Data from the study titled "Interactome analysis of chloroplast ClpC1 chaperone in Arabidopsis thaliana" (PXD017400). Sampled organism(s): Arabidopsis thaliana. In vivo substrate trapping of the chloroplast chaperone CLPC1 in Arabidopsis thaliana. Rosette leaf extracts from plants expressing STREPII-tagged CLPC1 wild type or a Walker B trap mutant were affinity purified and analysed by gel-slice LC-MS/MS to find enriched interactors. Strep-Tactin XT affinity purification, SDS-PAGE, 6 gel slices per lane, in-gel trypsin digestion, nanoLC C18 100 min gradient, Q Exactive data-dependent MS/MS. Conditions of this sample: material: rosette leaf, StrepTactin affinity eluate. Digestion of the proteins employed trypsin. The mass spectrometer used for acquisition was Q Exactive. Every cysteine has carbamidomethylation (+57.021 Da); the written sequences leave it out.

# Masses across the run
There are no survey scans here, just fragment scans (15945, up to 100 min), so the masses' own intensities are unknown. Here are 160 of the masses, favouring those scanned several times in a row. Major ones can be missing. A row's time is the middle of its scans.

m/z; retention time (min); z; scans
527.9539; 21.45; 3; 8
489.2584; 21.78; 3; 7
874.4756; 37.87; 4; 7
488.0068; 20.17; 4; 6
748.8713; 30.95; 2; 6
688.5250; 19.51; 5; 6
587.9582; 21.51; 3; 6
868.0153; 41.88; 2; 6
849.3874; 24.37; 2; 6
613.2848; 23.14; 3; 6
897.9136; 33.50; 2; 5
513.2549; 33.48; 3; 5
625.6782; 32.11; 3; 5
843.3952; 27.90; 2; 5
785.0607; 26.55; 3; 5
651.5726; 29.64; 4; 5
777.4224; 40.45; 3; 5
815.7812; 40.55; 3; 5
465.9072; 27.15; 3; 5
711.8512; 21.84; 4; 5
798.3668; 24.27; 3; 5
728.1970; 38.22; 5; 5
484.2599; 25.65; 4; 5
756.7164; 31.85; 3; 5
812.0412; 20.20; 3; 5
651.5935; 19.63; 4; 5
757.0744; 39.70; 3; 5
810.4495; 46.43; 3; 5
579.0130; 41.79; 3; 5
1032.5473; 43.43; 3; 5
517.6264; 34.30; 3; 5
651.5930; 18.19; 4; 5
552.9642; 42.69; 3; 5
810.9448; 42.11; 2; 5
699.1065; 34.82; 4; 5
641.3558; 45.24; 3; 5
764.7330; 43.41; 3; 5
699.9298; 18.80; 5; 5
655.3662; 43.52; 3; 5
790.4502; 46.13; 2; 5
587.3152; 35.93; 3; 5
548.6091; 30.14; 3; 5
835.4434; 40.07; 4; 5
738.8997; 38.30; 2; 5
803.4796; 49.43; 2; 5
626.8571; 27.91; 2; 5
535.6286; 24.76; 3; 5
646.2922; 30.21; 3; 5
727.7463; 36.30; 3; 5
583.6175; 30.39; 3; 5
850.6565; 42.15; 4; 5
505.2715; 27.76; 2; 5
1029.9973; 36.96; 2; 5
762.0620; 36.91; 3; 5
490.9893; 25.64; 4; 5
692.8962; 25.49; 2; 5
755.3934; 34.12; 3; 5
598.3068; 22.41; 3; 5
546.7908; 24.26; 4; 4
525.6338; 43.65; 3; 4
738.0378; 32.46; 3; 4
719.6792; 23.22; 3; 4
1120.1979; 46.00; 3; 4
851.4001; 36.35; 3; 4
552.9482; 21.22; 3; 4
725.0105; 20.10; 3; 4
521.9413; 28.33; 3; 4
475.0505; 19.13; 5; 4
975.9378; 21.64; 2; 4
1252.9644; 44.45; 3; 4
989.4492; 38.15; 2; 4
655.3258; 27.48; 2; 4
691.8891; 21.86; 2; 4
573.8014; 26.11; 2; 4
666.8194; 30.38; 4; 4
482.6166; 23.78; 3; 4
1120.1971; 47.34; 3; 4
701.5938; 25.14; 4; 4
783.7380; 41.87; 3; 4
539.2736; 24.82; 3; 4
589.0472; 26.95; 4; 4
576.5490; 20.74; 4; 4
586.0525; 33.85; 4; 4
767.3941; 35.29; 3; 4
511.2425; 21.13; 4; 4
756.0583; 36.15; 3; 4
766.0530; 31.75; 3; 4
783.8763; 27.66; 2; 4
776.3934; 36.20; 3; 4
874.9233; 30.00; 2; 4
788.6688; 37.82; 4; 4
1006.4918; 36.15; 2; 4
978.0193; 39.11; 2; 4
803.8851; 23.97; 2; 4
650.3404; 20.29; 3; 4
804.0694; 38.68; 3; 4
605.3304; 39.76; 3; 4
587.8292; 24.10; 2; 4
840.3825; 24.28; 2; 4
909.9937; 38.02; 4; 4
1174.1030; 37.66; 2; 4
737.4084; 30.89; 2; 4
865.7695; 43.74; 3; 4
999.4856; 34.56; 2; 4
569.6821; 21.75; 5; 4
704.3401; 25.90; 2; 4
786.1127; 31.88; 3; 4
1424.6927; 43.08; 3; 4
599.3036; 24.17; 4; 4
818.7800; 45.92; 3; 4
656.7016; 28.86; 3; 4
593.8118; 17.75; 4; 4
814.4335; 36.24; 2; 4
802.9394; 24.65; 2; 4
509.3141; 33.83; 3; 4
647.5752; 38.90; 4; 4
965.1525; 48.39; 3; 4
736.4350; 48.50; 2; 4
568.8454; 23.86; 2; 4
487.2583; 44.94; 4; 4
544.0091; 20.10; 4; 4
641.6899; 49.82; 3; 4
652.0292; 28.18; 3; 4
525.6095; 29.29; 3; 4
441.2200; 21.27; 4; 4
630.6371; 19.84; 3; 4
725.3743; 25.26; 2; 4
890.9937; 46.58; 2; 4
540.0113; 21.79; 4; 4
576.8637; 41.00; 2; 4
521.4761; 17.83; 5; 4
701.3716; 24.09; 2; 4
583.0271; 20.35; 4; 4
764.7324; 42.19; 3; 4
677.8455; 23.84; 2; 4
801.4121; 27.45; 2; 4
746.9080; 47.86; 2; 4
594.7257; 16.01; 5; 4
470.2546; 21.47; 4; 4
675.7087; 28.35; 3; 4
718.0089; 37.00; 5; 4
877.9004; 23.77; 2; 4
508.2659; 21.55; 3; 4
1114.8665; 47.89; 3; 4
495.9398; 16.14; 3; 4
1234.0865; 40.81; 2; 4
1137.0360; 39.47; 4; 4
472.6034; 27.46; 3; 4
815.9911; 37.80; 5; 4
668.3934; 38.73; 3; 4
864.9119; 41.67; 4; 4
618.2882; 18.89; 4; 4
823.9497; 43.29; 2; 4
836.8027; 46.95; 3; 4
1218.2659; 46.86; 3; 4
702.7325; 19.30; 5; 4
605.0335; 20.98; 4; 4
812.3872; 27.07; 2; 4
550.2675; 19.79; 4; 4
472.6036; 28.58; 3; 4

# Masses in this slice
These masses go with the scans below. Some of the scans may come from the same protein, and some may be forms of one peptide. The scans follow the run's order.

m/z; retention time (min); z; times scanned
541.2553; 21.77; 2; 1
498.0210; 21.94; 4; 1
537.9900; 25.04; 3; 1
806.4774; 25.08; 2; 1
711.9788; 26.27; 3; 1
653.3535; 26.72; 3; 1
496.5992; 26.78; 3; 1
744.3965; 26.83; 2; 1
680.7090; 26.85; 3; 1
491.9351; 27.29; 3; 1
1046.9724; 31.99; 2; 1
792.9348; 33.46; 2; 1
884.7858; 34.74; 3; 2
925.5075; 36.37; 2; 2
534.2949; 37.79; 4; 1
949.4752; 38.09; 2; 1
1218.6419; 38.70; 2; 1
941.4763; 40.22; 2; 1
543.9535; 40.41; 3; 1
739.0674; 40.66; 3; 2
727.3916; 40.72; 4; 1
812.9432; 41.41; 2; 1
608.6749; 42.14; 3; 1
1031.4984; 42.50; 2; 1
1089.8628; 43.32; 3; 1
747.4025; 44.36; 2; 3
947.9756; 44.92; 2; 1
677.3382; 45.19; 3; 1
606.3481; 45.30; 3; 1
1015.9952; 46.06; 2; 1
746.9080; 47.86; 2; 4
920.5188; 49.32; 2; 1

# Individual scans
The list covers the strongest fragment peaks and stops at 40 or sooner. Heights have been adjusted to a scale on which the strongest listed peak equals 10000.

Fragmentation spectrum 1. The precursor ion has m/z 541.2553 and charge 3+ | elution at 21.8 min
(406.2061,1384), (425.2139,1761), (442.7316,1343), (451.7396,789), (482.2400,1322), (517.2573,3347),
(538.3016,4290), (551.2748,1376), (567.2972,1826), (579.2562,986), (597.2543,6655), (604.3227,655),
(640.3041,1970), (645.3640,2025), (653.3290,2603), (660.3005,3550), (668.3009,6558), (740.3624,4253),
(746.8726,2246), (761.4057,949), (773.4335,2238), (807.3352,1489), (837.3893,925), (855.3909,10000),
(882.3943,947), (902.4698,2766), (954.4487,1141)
Possible peptides: {"HVSSADAVDSDLSYR": "very strong, 99%"}
Protein: Trafficking protein particle complex subunit 13 (AN1_LOCUS11328, A0A654F2Y3)
Peak assignments: 425.2139 -> y3 +SYR | 538.3016 -> y4 +L | 653.3290 -> y5 +D | 740.3624 -> y6 +S | 855.3909 -> y7 +D | 954.4487 -> y8 +V | 482.2400 -> b5 | 597.2543 -> b6 +D | 668.3009 -> b7 +A | 882.3943 -> b9 +VD | 837.3893 -> y7-H2O | 579.2562 -> b6-H2O | 640.3041 -> a7

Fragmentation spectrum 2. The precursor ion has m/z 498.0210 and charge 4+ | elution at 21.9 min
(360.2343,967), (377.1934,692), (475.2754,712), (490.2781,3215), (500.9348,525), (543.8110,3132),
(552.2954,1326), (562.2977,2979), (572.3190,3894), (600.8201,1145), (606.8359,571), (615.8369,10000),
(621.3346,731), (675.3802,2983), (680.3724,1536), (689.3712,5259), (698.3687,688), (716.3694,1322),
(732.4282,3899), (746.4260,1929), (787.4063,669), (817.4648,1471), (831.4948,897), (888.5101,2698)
Possible peptides: {"HIPAAPEAVTANAALSN[+0.9840]GKR": "strong, 90%"}
Protein: Pre-mRNA-processing factor 19 homolog 2 (PRP19B, O22785)
Peak assignments: 360.2343 -> y3 +GKR | 562.2977 -> y5 +SN[+0.9840] | 675.3802 -> y6 +L | 746.4260 -> y7 +A | 817.4648 -> y8 +A | 552.2954 -> y11^2 +TAN | 490.2781 -> b5 | 716.3694 -> b7 +PE | 787.4063 -> b8 +A | 698.3687 -> b7-H2O

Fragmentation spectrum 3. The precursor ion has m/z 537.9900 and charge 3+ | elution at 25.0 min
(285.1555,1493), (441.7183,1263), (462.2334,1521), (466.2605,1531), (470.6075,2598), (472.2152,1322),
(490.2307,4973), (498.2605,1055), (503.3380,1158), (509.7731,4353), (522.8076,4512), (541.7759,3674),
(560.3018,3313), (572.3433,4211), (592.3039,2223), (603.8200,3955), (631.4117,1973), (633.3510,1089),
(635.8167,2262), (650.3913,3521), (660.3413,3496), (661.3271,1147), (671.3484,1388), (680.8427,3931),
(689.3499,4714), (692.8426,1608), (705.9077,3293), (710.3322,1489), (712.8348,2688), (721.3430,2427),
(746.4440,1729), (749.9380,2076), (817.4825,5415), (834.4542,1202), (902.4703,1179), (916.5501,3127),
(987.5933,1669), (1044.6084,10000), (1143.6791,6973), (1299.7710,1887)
Possible peptides: {"IAQGVVGAVADKGSVLK": "very strong, 99%"}
Protein: Inosine-5'-monophosphate dehydrogenase 2 (At1g16350, Q9SA34) (or a close relative)
Peak assignments: 631.4117 -> y6 | 746.4440 -> y7 +D | 817.4825 -> y8 +A | 916.5501 -> y9 +V | 987.5933 -> y10 +A | 1044.6084 -> y11 +G | 522.8076 -> y11^2 | 1143.6791 -> y12 +V | 572.3433 -> y12^2 | 1299.7710 -> y14 +GV | 650.3913 -> y14^2 | 749.9380 -> y16^2 +AQ | 705.9077 -> y15-NH3^2 | 285.1555 -> QGV internal

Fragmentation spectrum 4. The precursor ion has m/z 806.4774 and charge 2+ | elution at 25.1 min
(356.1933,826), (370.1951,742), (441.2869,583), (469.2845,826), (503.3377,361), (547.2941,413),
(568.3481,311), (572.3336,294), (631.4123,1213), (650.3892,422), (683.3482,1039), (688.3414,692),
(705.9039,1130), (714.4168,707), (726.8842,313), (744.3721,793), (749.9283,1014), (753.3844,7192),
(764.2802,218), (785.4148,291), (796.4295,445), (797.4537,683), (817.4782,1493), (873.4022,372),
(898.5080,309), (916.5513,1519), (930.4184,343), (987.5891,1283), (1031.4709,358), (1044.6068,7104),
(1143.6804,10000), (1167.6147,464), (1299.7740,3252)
Same neutral mass as scan 3, at another charge and at about the same time. The peaks in common include scan 3's y9, y10, y11, y12, y12^2, y14, y14^2 and y16^2.
Possible peptides: {"IAQGVVGAVADKGSVLK": "very strong, 99%"}
Protein: Inosine-5'-monophosphate dehydrogenase 2 (At1g16350, Q9SA34) (or a close relative)
Peak assignments: 631.4123 -> y6 | 817.4782 -> y8 +AD | 916.5513 -> y9 +V | 987.5891 -> y10 +A | 1044.6068 -> y11 +G | 1143.6804 -> y12 +V | 572.3336 -> y12^2 | 1299.7740 -> y14 +GV | 650.3892 -> y14^2 | 714.4168 -> y15^2 +Q | 749.9283 -> y16^2 +A | 469.2845 -> b5 | 568.3481 -> b6 +V | 705.9039 -> y15-NH3^2 | 441.2869 -> a5 | 356.1933 -> AQGV internal

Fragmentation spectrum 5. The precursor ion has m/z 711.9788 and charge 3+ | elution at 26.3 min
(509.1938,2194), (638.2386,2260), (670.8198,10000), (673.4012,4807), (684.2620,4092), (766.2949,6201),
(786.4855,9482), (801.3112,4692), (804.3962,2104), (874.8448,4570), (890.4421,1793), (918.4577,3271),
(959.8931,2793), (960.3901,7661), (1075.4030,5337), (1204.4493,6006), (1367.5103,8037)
Possible peptides: {"SKGLFSFYEDGHQECCR[+14.0157]": "moderate, 75%", "SKGLFSFYEDGHQE[+14.0157]CCR": "very weak, 10%"}
The site of the modification is ambiguous.
Protein: 5'-adenylylsulfate reductase 1, chloroplastic (APR1, P92979)
Peak assignments, assuming the first: 509.1938 -> y3 +CCR[+14.0157] | 638.2386 -> y4 +E | 766.2949 -> y5 +Q | 960.3901 -> y7 +GH | 1075.4030 -> y8 +D | 1204.4493 -> y9 +E | 1367.5103 -> y10 +Y | 684.2620 -> y10^2 | 801.3112 -> y12^2 +SF | 874.8448 -> y13^2 +F | 959.8931 -> y15^2 +GL

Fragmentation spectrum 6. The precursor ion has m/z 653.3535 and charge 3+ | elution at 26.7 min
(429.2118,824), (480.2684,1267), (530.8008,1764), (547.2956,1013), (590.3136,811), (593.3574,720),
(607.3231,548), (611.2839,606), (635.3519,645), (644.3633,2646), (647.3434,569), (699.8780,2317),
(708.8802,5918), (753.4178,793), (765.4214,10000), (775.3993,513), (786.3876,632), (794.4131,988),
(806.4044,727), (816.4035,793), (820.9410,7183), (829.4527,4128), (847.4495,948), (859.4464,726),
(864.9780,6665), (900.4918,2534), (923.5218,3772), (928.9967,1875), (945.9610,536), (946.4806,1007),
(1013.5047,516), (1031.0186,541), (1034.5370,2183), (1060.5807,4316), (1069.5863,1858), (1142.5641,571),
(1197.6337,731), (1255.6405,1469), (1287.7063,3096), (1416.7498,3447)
Possible peptides: {"TGAAQIEGGIHGLVSYEKK": "very strong, 99%"}
Protein: Inosine-5'-monophosphate dehydrogenase 2 (At1g16350, Q9SA34)
Peak assignments: 753.4178 -> y6 | 923.5218 -> y8 +GL | 1060.5807 -> y9 +H | 530.8008 -> y9^2 | 1287.7063 -> y12 +GGI | 644.3633 -> y12^2 | 1416.7498 -> y13 +E | 708.8802 -> y13^2 | 765.4214 -> y14^2 +I | 829.4527 -> y15^2 +Q | 864.9780 -> y16^2 +A | 900.4918 -> y17^2 +A | 928.9967 -> y18^2 +G | 429.2118 -> b5 | 635.3519 -> y12-H2O^2 | 699.8780 -> y13-H2O^2 | 820.9410 -> y15-NH3^2 | 647.3434 -> parent-H2O^3

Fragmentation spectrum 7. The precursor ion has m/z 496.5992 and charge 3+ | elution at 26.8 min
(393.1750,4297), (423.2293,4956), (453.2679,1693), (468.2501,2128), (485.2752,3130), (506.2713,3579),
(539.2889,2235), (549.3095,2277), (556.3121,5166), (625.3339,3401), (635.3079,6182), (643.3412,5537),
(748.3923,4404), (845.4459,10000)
Possible peptides: {"KLENASPLEIMDK": "very strong, 99%"}
Protein: 5'-adenylylsulfate reductase 1, chloroplastic (APR1, P92979)
Peak assignments: 393.1750 -> y3 +MDK | 506.2713 -> y4 +I | 635.3079 -> y5 +E | 748.3923 -> y6 +L | 845.4459 -> y7 +P | 423.2293 -> y7^2 | 485.2752 -> b4 | 556.3121 -> b5 +A | 643.3412 -> b6 +S | 468.2501 -> b4-NH3 | 539.2889 -> b5-NH3 | 625.3339 -> b6-H2O

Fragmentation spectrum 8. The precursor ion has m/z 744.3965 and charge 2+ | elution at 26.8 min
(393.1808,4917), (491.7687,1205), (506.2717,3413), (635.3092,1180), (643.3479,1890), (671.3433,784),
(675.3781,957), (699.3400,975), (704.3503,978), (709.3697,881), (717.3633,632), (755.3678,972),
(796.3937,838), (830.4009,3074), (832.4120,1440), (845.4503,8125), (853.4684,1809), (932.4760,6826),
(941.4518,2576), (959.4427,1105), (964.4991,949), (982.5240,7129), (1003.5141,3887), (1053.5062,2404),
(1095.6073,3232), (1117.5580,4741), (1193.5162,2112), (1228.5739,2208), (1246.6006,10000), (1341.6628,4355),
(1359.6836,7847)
The same neutral mass as scan 7, in a different charge state and at about the same time. Shared peaks include that scan's b6, y3, y4, y5 and y7.
Possible peptides: {"KLENASPLEIMDK": "very strong, 99%"}
Protein: 5'-adenylylsulfate reductase 1, chloroplastic (APR1, P92979)
Peak assignments: 393.1808 -> y3 +MDK | 506.2717 -> y4 +I | 635.3092 -> y5 +E | 845.4503 -> y7 +PL | 932.4760 -> y8 +S | 1003.5141 -> y9 +A | 1117.5580 -> y10 +N | 1246.6006 -> y11 +E | 1359.6836 -> y12 +L | 643.3479 -> b6 | 982.5240 -> b9 +PLE | 491.7687 -> b9^2 | 1095.6073 -> b10 +I | 1341.6628 -> b12 +MD | 671.3433 -> b12^2 | 699.3400 -> PLEIMD internal

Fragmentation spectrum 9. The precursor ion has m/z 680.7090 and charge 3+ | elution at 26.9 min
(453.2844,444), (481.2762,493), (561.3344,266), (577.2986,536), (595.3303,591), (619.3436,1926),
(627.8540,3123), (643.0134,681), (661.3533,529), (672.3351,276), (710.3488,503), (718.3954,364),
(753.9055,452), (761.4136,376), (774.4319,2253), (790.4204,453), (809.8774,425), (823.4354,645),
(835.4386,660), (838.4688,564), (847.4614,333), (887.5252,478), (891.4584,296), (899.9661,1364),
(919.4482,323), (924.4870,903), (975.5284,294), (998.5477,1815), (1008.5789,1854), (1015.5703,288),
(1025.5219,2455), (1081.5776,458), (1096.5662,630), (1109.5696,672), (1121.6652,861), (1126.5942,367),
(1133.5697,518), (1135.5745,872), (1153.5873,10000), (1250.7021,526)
Possible peptides: {"LKEYANAEIGLDKYAITK": "strong, 90%"}
Protein: T-complex protein 1 subunit theta (CCT8, Q94K05)
Peak assignments: 838.4688 -> y7 | 1008.5789 -> y9 +GL | 1121.6652 -> y10 +I | 561.3344 -> y10^2 | 1250.7021 -> y11 +E | 718.3954 -> y13^2 +NA | 753.9055 -> y14^2 +A | 835.4386 -> y15^2 +Y | 899.9661 -> y16^2 +E | 643.0134 -> y17^3 +K | 790.4204 -> b7 | 919.4482 -> b8 +E | 891.4584 -> y16-NH3^2

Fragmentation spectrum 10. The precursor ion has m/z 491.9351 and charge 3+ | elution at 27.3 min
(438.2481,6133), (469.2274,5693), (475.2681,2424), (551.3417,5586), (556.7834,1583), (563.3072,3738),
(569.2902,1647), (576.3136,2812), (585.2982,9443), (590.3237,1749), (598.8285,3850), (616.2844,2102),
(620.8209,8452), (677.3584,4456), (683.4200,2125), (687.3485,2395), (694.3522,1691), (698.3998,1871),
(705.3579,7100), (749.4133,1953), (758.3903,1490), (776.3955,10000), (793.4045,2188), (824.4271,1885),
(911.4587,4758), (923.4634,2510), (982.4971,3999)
Possible peptides: {"[-17.0265]-QIIHTEAFIGHPK": "very strong, 99%"}
Protein: Adenylyltransferase and sulfurtransferase MOCS3 (MOCS3, Q9ZNW0)
Peak assignments: 438.2481 -> y4 | 698.3998 -> y6 +FI | 475.2681 -> b4 | 576.3136 -> b5 +T | 705.3579 -> b6 +E | 776.3955 -> b7 +A | 923.4634 -> b8 +F | 982.4971 -> y9-NH3 | 687.3485 -> b6-H2O | 758.3903 -> b7-H2O | 677.3584 -> a6

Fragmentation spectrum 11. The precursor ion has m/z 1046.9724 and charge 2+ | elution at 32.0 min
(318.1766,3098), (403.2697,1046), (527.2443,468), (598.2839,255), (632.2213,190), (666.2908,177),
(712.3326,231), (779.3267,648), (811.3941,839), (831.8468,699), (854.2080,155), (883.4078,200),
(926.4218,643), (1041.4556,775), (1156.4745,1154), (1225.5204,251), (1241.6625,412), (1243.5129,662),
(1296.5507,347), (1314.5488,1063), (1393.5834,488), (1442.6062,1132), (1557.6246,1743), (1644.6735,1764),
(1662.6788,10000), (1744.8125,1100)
Possible peptides: {"IFGLPGDEKANVDDDSAQDS": "strong, 90%"}
Protein: Pre-mRNA-processing factor 19 homolog 2 (PRP19B, O22785)
Peak assignments: 1393.5834 -> y13 | 1662.6788 -> y16 +PGD | 831.8468 -> y16^2 | 1241.6625 -> b12 | 1744.8125 -> b17 | 1644.6735 -> y16-H2O | 598.2839 -> PGDEKA internal

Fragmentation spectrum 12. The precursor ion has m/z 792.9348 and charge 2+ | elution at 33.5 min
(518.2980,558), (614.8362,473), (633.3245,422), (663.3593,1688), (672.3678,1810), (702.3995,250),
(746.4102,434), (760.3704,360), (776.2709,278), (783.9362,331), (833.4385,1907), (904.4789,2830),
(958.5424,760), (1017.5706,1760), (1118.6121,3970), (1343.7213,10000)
Possible peptides: {"QIPQTLASIDTLER": "very strong, 99%"}
Protein: Pre-mRNA-processing factor 19 homolog 2 (PRP19B, O22785)
Peak assignments: 518.2980 -> y4 | 633.3245 -> y5 +D | 746.4102 -> y6 +I | 833.4385 -> y7 +S | 904.4789 -> y8 +A | 1017.5706 -> y9 +L | 1118.6121 -> y10 +T | 1343.7213 -> y12 +PQ | 672.3678 -> y12^2 | 614.8362 -> y11-H2O^2 | 663.3593 -> y12-H2O^2 | 783.9362 -> parent-H2O^2

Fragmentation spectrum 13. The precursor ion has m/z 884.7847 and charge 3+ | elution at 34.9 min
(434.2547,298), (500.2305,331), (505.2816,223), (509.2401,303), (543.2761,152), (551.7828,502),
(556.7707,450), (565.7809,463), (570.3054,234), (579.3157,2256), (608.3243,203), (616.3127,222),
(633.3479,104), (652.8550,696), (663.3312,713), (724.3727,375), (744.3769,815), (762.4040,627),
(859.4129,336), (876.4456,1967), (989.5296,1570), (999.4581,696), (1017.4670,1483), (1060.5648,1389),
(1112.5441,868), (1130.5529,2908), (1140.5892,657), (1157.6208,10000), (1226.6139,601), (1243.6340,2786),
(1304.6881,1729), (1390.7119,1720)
Possible peptides: {"SGLS[+27.9949]SDTLLDILDLGAMTNPMFKGK": "very weak, 15%", "S[+27.9949]GLSSDTLLDILDLGAMTNPMFKGK": "very weak, 15%", "FLSSNFGNSFSINTRIHRFHDR": "very weak, 5%", "[+27.9949]-SGLSSDTLLDILDLGAMTNPMFKGK": "very weak, 5%", "another sequence or form": "weak, 60%"}
Protein: Glyoxylate/succinic semialdehyde reductase 1 (GLYR1, Q9LSV0), if the peptide is right
Peak assignments, assuming the first: 1140.5892 -> y21^2 | 1017.4670 -> b10 | 1130.5529 -> b11 +I | 1243.6340 -> b12 +L | 999.4581 -> b10-H2O | 1112.5441 -> b11-H2O

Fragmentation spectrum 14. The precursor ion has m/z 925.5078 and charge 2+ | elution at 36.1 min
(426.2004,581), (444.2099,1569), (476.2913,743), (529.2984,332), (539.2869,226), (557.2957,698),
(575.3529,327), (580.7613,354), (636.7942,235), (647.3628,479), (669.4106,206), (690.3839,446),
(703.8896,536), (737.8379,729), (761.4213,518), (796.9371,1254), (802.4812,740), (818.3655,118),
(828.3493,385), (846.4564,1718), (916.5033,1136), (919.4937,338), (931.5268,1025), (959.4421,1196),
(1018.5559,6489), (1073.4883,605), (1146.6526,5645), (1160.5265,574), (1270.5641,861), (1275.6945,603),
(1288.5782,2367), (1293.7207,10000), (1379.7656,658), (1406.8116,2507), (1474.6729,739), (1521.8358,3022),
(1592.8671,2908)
Possible peptides: {"SAVADIFKSENLVTLSR": "very strong, 99%"}
Protein: 5'-adenylylsulfate reductase 1, chloroplastic (APR1, P92979)
Peak assignments: 476.2913 -> y4 | 575.3529 -> y5 +V | 802.4812 -> y7 +NL | 931.5268 -> y8 +E | 1018.5559 -> y9 +S | 1146.6526 -> y10 +K | 1293.7207 -> y11 +F | 647.3628 -> y11^2 | 1406.8116 -> y12 +I | 1521.8358 -> y13 +D | 761.4213 -> y13^2 | 1592.8671 -> y14 +A | 796.9371 -> y14^2 | 444.2099 -> b5 | 557.2957 -> b6 +I | 919.4937 -> b9 +FKS | 426.2004 -> b5-H2O | 539.2869 -> b6-H2O | 529.2984 -> a6 | 916.5033 -> parent-H2O^2

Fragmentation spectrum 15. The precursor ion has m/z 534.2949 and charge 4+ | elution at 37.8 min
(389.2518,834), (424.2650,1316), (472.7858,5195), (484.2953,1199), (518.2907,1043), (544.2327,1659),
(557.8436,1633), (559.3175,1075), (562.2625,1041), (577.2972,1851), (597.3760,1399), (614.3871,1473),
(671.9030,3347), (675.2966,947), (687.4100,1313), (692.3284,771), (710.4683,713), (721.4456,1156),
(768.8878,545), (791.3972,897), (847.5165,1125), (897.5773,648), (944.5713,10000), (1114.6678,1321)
Possible peptides: {"GTFGAQMVDLGLPHIIHSLK": "strong, 90%"}
Protein: V-type proton ATPase subunit H (VHA-H, Q9LX65)
Peak assignments: 484.2953 -> y4 | 597.3760 -> y5 +I | 710.4683 -> y6 +I | 847.5165 -> y7 +H | 424.2650 -> y7^2 | 944.5713 -> y8 +P | 472.7858 -> y8^2 | 1114.6678 -> y10 +GL | 557.8436 -> y10^2 | 614.3871 -> y11^2 +L | 671.9030 -> y12^2 +D | 721.4456 -> y13^2 +V | 562.2625 -> b6 | 675.2966 -> b7-H2O

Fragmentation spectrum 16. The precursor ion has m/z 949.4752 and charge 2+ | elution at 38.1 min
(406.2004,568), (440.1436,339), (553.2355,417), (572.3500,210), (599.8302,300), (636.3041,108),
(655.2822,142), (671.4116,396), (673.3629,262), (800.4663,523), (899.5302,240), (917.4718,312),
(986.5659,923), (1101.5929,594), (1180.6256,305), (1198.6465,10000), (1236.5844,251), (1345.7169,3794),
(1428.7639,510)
Possible peptides: {"IEYM[+15.9949]FPDSVEVQGLVR": "very strong, 99%"}
Protein: 5'-adenylylsulfate reductase 1, chloroplastic (APR1, P92979)
Peak assignments: 572.3500 -> y5 | 800.4663 -> y7 +EV | 899.5302 -> y8 +V | 986.5659 -> y9 +S | 1101.5929 -> y10 +D | 1198.6465 -> y11 +P | 599.8302 -> y11^2 | 1345.7169 -> y12 +F | 673.3629 -> y12^2 | 406.2004 -> b3 +IEY | 553.2355 -> b4 +M[+15.9949] | 1180.6256 -> y11-H2O | 636.3041 -> b5-CH4SO | 917.4718 -> parent-CH4SO^2

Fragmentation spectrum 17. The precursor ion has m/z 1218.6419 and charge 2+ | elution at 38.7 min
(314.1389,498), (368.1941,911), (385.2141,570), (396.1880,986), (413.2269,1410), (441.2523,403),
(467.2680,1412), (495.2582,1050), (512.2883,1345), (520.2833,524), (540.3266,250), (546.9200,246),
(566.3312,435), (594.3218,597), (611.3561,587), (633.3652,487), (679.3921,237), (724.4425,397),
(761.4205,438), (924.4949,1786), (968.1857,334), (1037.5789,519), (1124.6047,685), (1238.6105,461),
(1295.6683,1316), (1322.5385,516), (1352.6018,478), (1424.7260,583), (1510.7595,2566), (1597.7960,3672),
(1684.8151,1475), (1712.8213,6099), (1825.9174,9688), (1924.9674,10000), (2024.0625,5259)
Possible peptides: {"AGANVVVLDSSQGNSIYQLEMIK": "strong, 90%"}
Protein: Inosine-5'-monophosphate dehydrogenase 2 (At1g16350, Q9SA34)
Peak assignments: 520.2833 -> y4 | 633.3652 -> y5 +L | 761.4205 -> y6 +Q | 924.4949 -> y7 +Y | 1037.5789 -> y8 +I | 1124.6047 -> y9 +S | 1295.6683 -> y11 +GN | 1510.7595 -> y13 +SQ | 1597.7960 -> y14 +S | 1712.8213 -> y15 +D | 1825.9174 -> y16 +L | 1924.9674 -> y17 +V | 2024.0625 -> y18 +V | 512.2883 -> b6 | 611.3561 -> b7 +V | 724.4425 -> b8 +L | 396.1880 -> b5-NH3 | 495.2582 -> b6-NH3 | 594.3218 -> b7-NH3

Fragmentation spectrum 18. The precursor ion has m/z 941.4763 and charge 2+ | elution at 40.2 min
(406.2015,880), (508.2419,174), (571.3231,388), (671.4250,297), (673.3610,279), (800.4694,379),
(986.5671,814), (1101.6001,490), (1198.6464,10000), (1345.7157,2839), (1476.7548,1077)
Compared with scan 16, the neutral mass is about 16.00 Da lighter. The peaks in common include that scan's b3, y7, y9, y10, y11, y12 and y12^2.
Possible peptides: {"IEYMFPDSVEVQGLVR": "strong, 90%"}
Protein: 5'-adenylylsulfate reductase 1, chloroplastic (APR1, P92979)
Peak assignments: 671.4250 -> y6 | 800.4694 -> y7 +E | 986.5671 -> y9 +SV | 1101.6001 -> y10 +D | 1198.6464 -> y11 +P | 1345.7157 -> y12 +F | 673.3610 -> y12^2 | 1476.7548 -> y13 +M | 406.2015 -> b3 +IEY

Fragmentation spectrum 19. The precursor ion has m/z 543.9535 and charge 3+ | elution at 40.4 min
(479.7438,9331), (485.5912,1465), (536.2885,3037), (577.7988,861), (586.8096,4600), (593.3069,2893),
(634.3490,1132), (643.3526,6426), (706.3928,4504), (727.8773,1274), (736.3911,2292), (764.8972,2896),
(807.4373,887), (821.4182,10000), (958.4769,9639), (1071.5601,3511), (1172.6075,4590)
Possible peptides: {"TGWLTLHDLDGVFR": "very strong, 99%"}
Protein: Cystine lyase CORI3 (CORI3, Q9SUR6)
Peak assignments: 593.3069 -> y5 | 706.3928 -> y6 +L | 821.4182 -> y7 +D | 958.4769 -> y8 +H | 479.7438 -> y8^2 | 1071.5601 -> y9 +L | 536.2885 -> y9^2 | 1172.6075 -> y10 +T | 586.8096 -> y10^2 | 643.3526 -> y11^2 +L | 736.3911 -> y12^2 +W | 764.8972 -> y13^2 +G | 577.7988 -> y10-H2O^2 | 634.3490 -> y11-H2O^2 | 727.8773 -> y12-NH3^2

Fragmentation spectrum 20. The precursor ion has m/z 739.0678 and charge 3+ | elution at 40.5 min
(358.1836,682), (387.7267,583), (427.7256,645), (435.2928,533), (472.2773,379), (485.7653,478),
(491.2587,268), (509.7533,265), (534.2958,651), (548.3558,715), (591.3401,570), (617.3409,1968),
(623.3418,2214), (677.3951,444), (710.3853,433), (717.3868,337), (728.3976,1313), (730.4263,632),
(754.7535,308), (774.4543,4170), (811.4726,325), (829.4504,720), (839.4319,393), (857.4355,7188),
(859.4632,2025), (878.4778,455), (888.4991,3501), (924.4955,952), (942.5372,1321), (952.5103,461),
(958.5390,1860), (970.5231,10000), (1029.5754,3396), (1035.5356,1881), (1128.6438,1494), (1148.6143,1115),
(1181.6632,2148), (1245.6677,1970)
Possible peptides: {"ELRESIELPLM[+15.9949]NPELFLR": "very strong, 99%"}
Protein: 26S proteasome regulatory subunit 10B homolog A (RPT4A, Q9SEI3) (or a close relative)
Peak assignments: 548.3558 -> y4 | 677.3951 -> y5 +E | 774.4543 -> y6 +P | 387.7267 -> y6^2 | 888.4991 -> y7 +N | 1035.5356 -> y8 +M[+15.9949] | 1148.6143 -> y9 +L | 1245.6677 -> y10 +P | 623.3418 -> y10^2 | 728.3976 -> b6 | 857.4355 -> b7 +E | 970.5231 -> b8 +L | 485.7653 -> b8^2 | 534.2958 -> b9^2 +P | 509.7533 -> y8-NH3^2 | 1181.6632 -> y10-CH4SO | 591.3401 -> y10-CH4SO^2 | 710.3853 -> b6-H2O | 839.4319 -> b7-H2O | 952.5103 -> b8-H2O | 358.1836 -> PLM[+15.9949] internal
Probable co-eluting peptide: GSGFVAVEIPFTPR (2+, m/z 738.90): 617.3409 -> y5 | 730.4263 -> y6 | 958.5390 -> y8 | 1029.5754 -> y9 | 1128.6438 -> y10

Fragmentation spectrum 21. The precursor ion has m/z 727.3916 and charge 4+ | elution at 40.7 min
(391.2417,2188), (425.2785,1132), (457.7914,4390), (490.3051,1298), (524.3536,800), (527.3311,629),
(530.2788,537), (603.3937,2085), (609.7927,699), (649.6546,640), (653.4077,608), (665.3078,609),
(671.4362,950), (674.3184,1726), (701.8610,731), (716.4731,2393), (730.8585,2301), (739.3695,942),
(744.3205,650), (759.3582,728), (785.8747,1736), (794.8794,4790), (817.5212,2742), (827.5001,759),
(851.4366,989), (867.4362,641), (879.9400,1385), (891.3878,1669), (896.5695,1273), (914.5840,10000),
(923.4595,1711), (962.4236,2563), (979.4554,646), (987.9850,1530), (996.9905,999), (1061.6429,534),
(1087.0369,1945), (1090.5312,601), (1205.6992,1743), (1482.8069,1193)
Possible peptides: {"ADGDQKEFAKQELQLGSFPTILVFPK": "very strong, 99%"}
Protein: 5'-adenylylsulfate reductase 1, chloroplastic (APR1, P92979)
Peak assignments: 391.2417 -> y3 +FPK | 490.3051 -> y4 +V | 603.3937 -> y5 +L | 716.4731 -> y6 +I | 817.5212 -> y7 +T | 914.5840 -> y8 +P | 457.7914 -> y8^2 | 1061.6429 -> y9 +F | 1205.6992 -> y11 +GS | 744.3205 -> b7 | 891.3878 -> b8 +F | 962.4236 -> b9 +A | 1090.5312 -> b10 +K | 609.7927 -> b11^2 +Q | 674.3184 -> b12^2 +E | 730.8585 -> b13^2 +L | 794.8794 -> b14^2 +Q | 851.4366 -> b15^2 +L | 879.9400 -> b16^2 +G | 923.4595 -> b17^2 +S | 996.9905 -> b18^2 +F | 896.5695 -> y8-H2O | 665.3078 -> b12-H2O^2 | 785.8747 -> b14-H2O^2 | 987.9850 -> b18-H2O^2 | 1087.0369 -> b20-H2O^2 | 425.2785 -> PTIL internal

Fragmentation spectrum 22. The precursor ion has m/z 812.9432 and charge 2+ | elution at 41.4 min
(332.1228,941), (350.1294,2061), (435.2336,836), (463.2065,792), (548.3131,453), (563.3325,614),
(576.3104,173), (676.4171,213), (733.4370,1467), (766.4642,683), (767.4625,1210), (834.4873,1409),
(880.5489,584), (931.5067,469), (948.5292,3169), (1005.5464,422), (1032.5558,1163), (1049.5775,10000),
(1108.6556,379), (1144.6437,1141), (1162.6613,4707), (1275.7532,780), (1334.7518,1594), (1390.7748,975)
Possible peptides: {"FSDLLTNTGIQFLR": "very strong, 99%"}
Protein: Alternative NAD(P)H-ubiquinone oxidoreductase C1, chloroplastic/mitochondrial (NDC1, Q8GXR9)
Peak assignments: 563.3325 -> y4 | 676.4171 -> y5 +I | 733.4370 -> y6 +G | 834.4873 -> y7 +T | 948.5292 -> y8 +N | 1049.5775 -> y9 +T | 1162.6613 -> y10 +L | 1275.7532 -> y11 +L | 1390.7748 -> y12 +D | 576.3104 -> b5 | 931.5067 -> y8-NH3 | 1032.5558 -> y9-NH3 | 1144.6437 -> y10-H2O | 332.1228 -> b3-H2O | 548.3131 -> a5

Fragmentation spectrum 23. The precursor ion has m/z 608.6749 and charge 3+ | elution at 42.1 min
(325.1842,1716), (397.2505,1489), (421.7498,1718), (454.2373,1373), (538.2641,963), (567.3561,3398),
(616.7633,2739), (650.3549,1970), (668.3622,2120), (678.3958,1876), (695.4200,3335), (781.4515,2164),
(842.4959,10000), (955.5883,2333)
Possible peptides: {"NSPNLETLIFQGLIHK": "strong, 90%"}
Protein: F-box/LRR-repeat protein At4g14096 (At4g14096, Q94B46) (or a close relative)
Peak assignments: 397.2505 -> y3 +IHK | 567.3561 -> y5 +GL | 695.4200 -> y6 +Q | 842.4959 -> y7 +F | 421.7498 -> y7^2 | 955.5883 -> y8 +I | 678.3958 -> y6-NH3 | 668.3622 -> PNLETL internal

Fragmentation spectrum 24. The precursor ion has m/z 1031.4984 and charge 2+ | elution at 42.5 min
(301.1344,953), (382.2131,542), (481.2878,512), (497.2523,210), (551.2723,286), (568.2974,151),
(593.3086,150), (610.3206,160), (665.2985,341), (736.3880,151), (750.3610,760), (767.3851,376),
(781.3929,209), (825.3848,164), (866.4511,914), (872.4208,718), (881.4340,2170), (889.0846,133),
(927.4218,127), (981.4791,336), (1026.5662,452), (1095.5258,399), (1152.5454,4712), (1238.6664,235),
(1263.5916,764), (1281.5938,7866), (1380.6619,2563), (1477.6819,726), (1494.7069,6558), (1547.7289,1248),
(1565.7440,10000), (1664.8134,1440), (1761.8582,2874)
Possible peptides: {"WNPVANVEGNDVW[+31.9898]NFLR": "strong, 85%", "another sequence or form": "very weak, 15%"}
Protein: 5'-adenylylsulfate reductase 1, chloroplastic (APR1, P92979) (or a close relative)
Peak assignments: 767.3851 -> y5 | 866.4511 -> y6 +V | 981.4791 -> y7 +D | 1095.5258 -> y8 +N | 1152.5454 -> y9 +G | 1281.5938 -> y10 +E | 1380.6619 -> y11 +V | 1494.7069 -> y12 +N | 1565.7440 -> y13 +A | 1664.8134 -> y14 +V | 1761.8582 -> y15 +P | 881.4340 -> y15^2 | 301.1344 -> b2 +WN | 497.2523 -> b4 +PV | 568.2974 -> b5 +A | 781.3929 -> b7 +NV | 750.3610 -> y5-NH3 | 1263.5916 -> y10-H2O | 1477.6819 -> y12-NH3 | 1547.7289 -> y13-H2O | 872.4208 -> y15-H2O^2 | 665.2985 -> b6-NH3 | 610.3206 -> PVANVE internal

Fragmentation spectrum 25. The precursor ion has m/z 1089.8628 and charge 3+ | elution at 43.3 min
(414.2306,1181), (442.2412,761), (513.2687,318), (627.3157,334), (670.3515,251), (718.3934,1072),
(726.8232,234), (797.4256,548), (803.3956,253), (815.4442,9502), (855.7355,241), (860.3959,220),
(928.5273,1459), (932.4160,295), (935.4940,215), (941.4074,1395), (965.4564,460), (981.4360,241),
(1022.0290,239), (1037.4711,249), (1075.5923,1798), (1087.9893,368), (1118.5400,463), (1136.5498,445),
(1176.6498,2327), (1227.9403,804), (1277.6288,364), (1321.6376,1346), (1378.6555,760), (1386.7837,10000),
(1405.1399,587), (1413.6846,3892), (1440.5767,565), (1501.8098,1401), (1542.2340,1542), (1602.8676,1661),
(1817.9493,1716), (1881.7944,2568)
Possible peptides: {"SPSGIANSSYFDSHSQTDPLTFLPPGFLER": "strong, 90%"}
Protein: UDP-glycosyltransferase 72B1 (UGT72B1, Q9M156)
Peak assignments: 718.3934 -> y6 | 815.4442 -> y7 +P | 928.5273 -> y8 +L | 1075.5923 -> y9 +F | 1176.6498 -> y10 +T | 1386.7837 -> y12 +PL | 1501.8098 -> y13 +D | 1602.8676 -> y14 +T | 1817.9493 -> y16 +SQ | 1277.6288 -> y22^2 | 1413.6846 -> y25^2 +ANS | 1542.2340 -> y28^2 +SGI | 513.2687 -> b6 | 627.3157 -> b7 +N | 1881.7944 -> b18 | 941.4074 -> b18^2 | 797.4256 -> y7-H2O | 1405.1399 -> y25-NH3^2 | 1037.4711 -> b20-H2O^2 | 1087.9893 -> b21-H2O^2

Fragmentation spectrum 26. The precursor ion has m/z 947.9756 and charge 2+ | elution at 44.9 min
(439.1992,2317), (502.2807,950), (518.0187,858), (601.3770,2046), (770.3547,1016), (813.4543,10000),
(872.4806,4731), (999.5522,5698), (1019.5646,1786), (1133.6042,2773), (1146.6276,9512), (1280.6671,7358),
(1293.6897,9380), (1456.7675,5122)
Possible peptides: {"FYQYFFSVPDVDVIR": "strong, 90%"}
Protein: Tyrosine--tRNA ligase, chloroplastic/mitochondrial (EMB2768, Q9M876)
Peak assignments: 601.3770 -> y5 | 813.4543 -> y7 +PD | 999.5522 -> y9 +SV | 1146.6276 -> y10 +F | 1293.6897 -> y11 +F | 1456.7675 -> y12 +Y | 439.1992 -> b3 +FYQ

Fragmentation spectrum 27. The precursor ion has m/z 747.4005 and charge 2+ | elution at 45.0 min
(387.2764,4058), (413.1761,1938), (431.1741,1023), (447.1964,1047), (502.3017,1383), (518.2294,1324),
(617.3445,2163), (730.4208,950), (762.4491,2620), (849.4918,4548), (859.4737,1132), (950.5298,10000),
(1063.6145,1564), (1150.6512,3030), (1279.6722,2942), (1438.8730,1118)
Possible peptides: {"DVESLTSFLN[+0.9840]LVR": "very strong, 98%"}
Protein: 5'-adenylylsulfate reductase 1, chloroplastic (APR1, P92979)
Peak assignments: 387.2764 -> y3 +LVR | 502.3017 -> y4 +N[+0.9840] | 762.4491 -> y6 +FL | 849.4918 -> y7 +S | 950.5298 -> y8 +T | 1063.6145 -> y9 +L | 1150.6512 -> y10 +S | 1279.6722 -> y11 +E | 431.1741 -> b4

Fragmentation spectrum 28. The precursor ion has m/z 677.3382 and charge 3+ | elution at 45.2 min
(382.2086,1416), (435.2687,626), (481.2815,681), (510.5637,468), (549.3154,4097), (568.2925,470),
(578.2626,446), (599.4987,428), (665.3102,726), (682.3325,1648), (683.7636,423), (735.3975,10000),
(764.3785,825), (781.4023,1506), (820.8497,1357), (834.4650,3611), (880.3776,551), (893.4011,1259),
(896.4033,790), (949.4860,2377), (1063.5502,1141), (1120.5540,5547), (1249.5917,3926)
Compared with scan 24, the neutral mass is about 31.99 Da lighter. The peaks in common include scan 24's b5 and b7. Moved by the same mass: scan 24's y5 to 735.3975, y6 to 834.4650, y7 to 949.4860, y8 to 1063.5502, y9 to 1120.5540.
Possible peptides: {"WNPVANVEGNDVWNFLR": "very strong, 99%"}
Protein: 5'-adenylylsulfate reductase 1, chloroplastic (APR1, P92979) (or a close relative)
Peak assignments: 435.2687 -> y3 +FLR | 549.3154 -> y4 +N | 735.3975 -> y5 +W | 834.4650 -> y6 +V | 949.4860 -> y7 +D | 1063.5502 -> y8 +N | 1120.5540 -> y9 +G | 1249.5917 -> y10 +E | 568.2925 -> b5 | 682.3325 -> b6 +N | 781.4023 -> b7 +V | 665.3102 -> b6-NH3 | 764.3785 -> b7-NH3 | 382.2086 -> NPVA internal | 481.2815 -> PVANV internal

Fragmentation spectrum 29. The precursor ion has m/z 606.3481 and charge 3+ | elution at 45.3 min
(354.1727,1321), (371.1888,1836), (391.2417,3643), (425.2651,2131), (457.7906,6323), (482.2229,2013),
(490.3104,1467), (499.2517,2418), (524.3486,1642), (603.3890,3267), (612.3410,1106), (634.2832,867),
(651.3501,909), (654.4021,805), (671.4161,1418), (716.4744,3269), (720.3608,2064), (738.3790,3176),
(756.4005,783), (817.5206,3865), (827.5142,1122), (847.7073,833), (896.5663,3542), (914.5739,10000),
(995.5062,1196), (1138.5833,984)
Against scan 21, this peptide measures about 1089.51 Da lighter. Shared peaks include that scan's y3, y4, y5, y6, y7, y8 and y8^2.
Possible peptides: {"QELQLGSFPTILVFPK": "very strong, 99%"}
Protein: 5'-adenylylsulfate reductase 1, chloroplastic (APR1, P92979)
Peak assignments: 391.2417 -> y3 +FPK | 490.3104 -> y4 +V | 603.3890 -> y5 +L | 716.4744 -> y6 +I | 817.5206 -> y7 +T | 914.5739 -> y8 +P | 457.7906 -> y8^2 | 371.1888 -> b3 +QEL | 499.2517 -> b4 +Q | 612.3410 -> b5 +L | 756.4005 -> b7 +GS | 896.5663 -> y8-H2O | 354.1727 -> b3-NH3 | 482.2229 -> b4-NH3 | 651.3501 -> b6-H2O | 738.3790 -> b7-H2O | 524.3486 -> PTILV internal | 671.4161 -> PTILVF internal

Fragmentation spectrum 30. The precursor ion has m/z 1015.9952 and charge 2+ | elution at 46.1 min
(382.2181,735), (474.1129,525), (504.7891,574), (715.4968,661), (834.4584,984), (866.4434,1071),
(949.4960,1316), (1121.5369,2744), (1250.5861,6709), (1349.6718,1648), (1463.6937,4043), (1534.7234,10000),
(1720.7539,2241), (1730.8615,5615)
Against scan 28, this peptide measures about 0.98 Da heavier. Shared peaks include scan 28's y6 and y7. Moved by the same mass: that scan's y9 to 1121.5369, y10 to 1250.5861.
Possible peptides: {"WNPVANVEGN[+0.9840]DVWNFLR": "very strong, 98%"}
Protein: 5'-adenylylsulfate reductase 1, chloroplastic (APR1, P92979) (or a close relative)
Peak assignments: 834.4584 -> y6 | 949.4960 -> y7 +D | 1121.5369 -> y9 +GN[+0.9840] | 1250.5861 -> y10 +E | 1349.6718 -> y11 +V | 1463.6937 -> y12 +N | 1534.7234 -> y13 +A | 1730.8615 -> y15 +PV

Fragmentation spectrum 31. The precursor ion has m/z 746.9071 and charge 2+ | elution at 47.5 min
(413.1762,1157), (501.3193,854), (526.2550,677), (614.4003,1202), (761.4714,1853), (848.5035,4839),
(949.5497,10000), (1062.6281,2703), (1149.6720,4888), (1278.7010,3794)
Relative to scan 27, the neutral mass is about 0.99 Da lighter. Moved by the same mass: scan 27's y4 to 501.3193, y6 to 761.4714, y7 to 848.5035, y8 to 949.5497, y9 to 1062.6281.
Possible peptides: {"DVESLTSFLNLVR": "very strong, 99%"}
Protein: 5'-adenylylsulfate reductase 1, chloroplastic (APR1, P92979)
Peak assignments: 501.3193 -> y4 | 614.4003 -> y5 +L | 761.4714 -> y6 +F | 848.5035 -> y7 +S | 949.5497 -> y8 +T | 1062.6281 -> y9 +L | 1149.6720 -> y10 +S | 1278.7010 -> y11 +E | 526.2550 -> b5-H2O

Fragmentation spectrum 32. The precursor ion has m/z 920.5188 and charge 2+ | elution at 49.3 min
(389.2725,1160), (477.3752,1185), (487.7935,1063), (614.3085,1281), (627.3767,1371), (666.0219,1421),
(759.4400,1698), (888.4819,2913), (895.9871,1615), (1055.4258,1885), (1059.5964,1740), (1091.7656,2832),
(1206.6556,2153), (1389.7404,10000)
Possible peptides: {"[-17.0265]-QLLLPSFAVEGQSNLLK": "weak, 60%", "another sequence or form": "weak, 40%"}
Protein: Adenylyltransferase and sulfurtransferase MOCS3 (MOCS3, Q9ZNW0), if the peptide is right
Peak assignments: 759.4400 -> y7 | 888.4819 -> y8 +E | 1389.7404 -> y13

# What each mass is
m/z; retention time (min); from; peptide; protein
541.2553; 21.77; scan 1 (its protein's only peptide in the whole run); HVSSADAVDSDLSYR; Trafficking protein particle complex subunit 13 (A0A654F2Y3) (rests on one peptide)
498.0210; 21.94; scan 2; HIPAAPEAVTANAALSN[+0.9840]GKR; PRP19B
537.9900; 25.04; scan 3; IAQGVVGAVADKGSVLK; At1g16350 (or a close relative)
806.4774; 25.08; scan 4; IAQGVVGAVADKGSVLK; At1g16350 (or a close relative)
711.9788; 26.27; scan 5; SKGLFSFYEDGHQECCR[+14.0157] (site uncertain); APR1
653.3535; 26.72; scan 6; TGAAQIEGGIHGLVSYEKK; At1g16350
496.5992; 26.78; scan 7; KLENASPLEIMDK; APR1
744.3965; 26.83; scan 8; KLENASPLEIMDK; APR1
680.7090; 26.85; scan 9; LKEYANAEIGLDKYAITK; CCT8
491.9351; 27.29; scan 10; [-17.0265]-QIIHTEAFIGHPK; MOCS3
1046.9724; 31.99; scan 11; IFGLPGDEKANVDDDSAQDS; PRP19B
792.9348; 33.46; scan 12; QIPQTLASIDTLER; PRP19B
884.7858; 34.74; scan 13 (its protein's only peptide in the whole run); SGLS[+27.9949]SDTLLDILDLGAMTNPMFKGK (only a guess); GLYR1, if the peptide is right (rests on one peptide)
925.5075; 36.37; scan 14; SAVADIFKSENLVTLSR; APR1
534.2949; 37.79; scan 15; GTFGAQMVDLGLPHIIHSLK; VHA-H
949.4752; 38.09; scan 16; IEYM[+15.9949]FPDSVEVQGLVR; APR1
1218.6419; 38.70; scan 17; AGANVVVLDSSQGNSIYQLEMIK; At1g16350
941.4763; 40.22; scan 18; IEYMFPDSVEVQGLVR; APR1
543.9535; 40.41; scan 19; TGWLTLHDLDGVFR; CORI3
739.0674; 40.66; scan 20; ELRESIELPLM[+15.9949]NPELFLR; RPT4A (or a close relative)
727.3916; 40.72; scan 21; ADGDQKEFAKQELQLGSFPTILVFPK; APR1
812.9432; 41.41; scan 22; FSDLLTNTGIQFLR; NDC1
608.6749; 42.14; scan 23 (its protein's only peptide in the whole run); NSPNLETLIFQGLIHK; At4g14096 (or a close relative) (rests on one peptide)
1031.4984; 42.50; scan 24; WNPVANVEGNDVW[+31.9898]NFLR; APR1 (or a close relative)
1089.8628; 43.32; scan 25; SPSGIANSSYFDSHSQTDPLTFLPPGFLER; UGT72B1
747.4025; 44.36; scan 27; DVESLTSFLN[+0.9840]LVR; APR1
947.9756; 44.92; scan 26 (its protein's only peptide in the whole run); FYQYFFSVPDVDVIR; EMB2768 (rests on one peptide)
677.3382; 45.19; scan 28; WNPVANVEGNDVWNFLR; APR1 (or a close relative)
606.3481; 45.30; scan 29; QELQLGSFPTILVFPK; APR1
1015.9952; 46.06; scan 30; WNPVANVEGN[+0.9840]DVWNFLR; APR1 (or a close relative)
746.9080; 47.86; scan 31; DVESLTSFLNLVR; APR1
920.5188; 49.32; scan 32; [-17.0265]-QLLLPSFAVEGQSNLLK (uncertain); MOCS3, if the peptide is right

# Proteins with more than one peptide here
- Scans 2, 11 and 12: 3 peptides of Pre-mRNA-processing factor 19 homolog 2 (PRP19B, O22785). These scans cover residues 135-154, 195-208 and 506-525 of its 525 residues.
- Scans 3, 4, 6 and 17: 3 peptides of Inosine-5'-monophosphate dehydrogenase 2 (At1g16350, Q9SA34). These scans cover residues 256-278, 427-443 and 482-500 of its 502 residues. 1 of the peptides could also come from a close relative.
- Scans 5, 7, 8, 14, 16, 18, 21, 24, 27, 28, 29, 30 and 31: 8 peptides of 5'-adenylylsulfate reductase 1, chloroplastic (APR1, P92979). These scans cover residues 99-111, 172-204, 259-275, 344-360, 414-439 and 453-465 of its 465 residues. 1 of the peptides could also come from a close relative.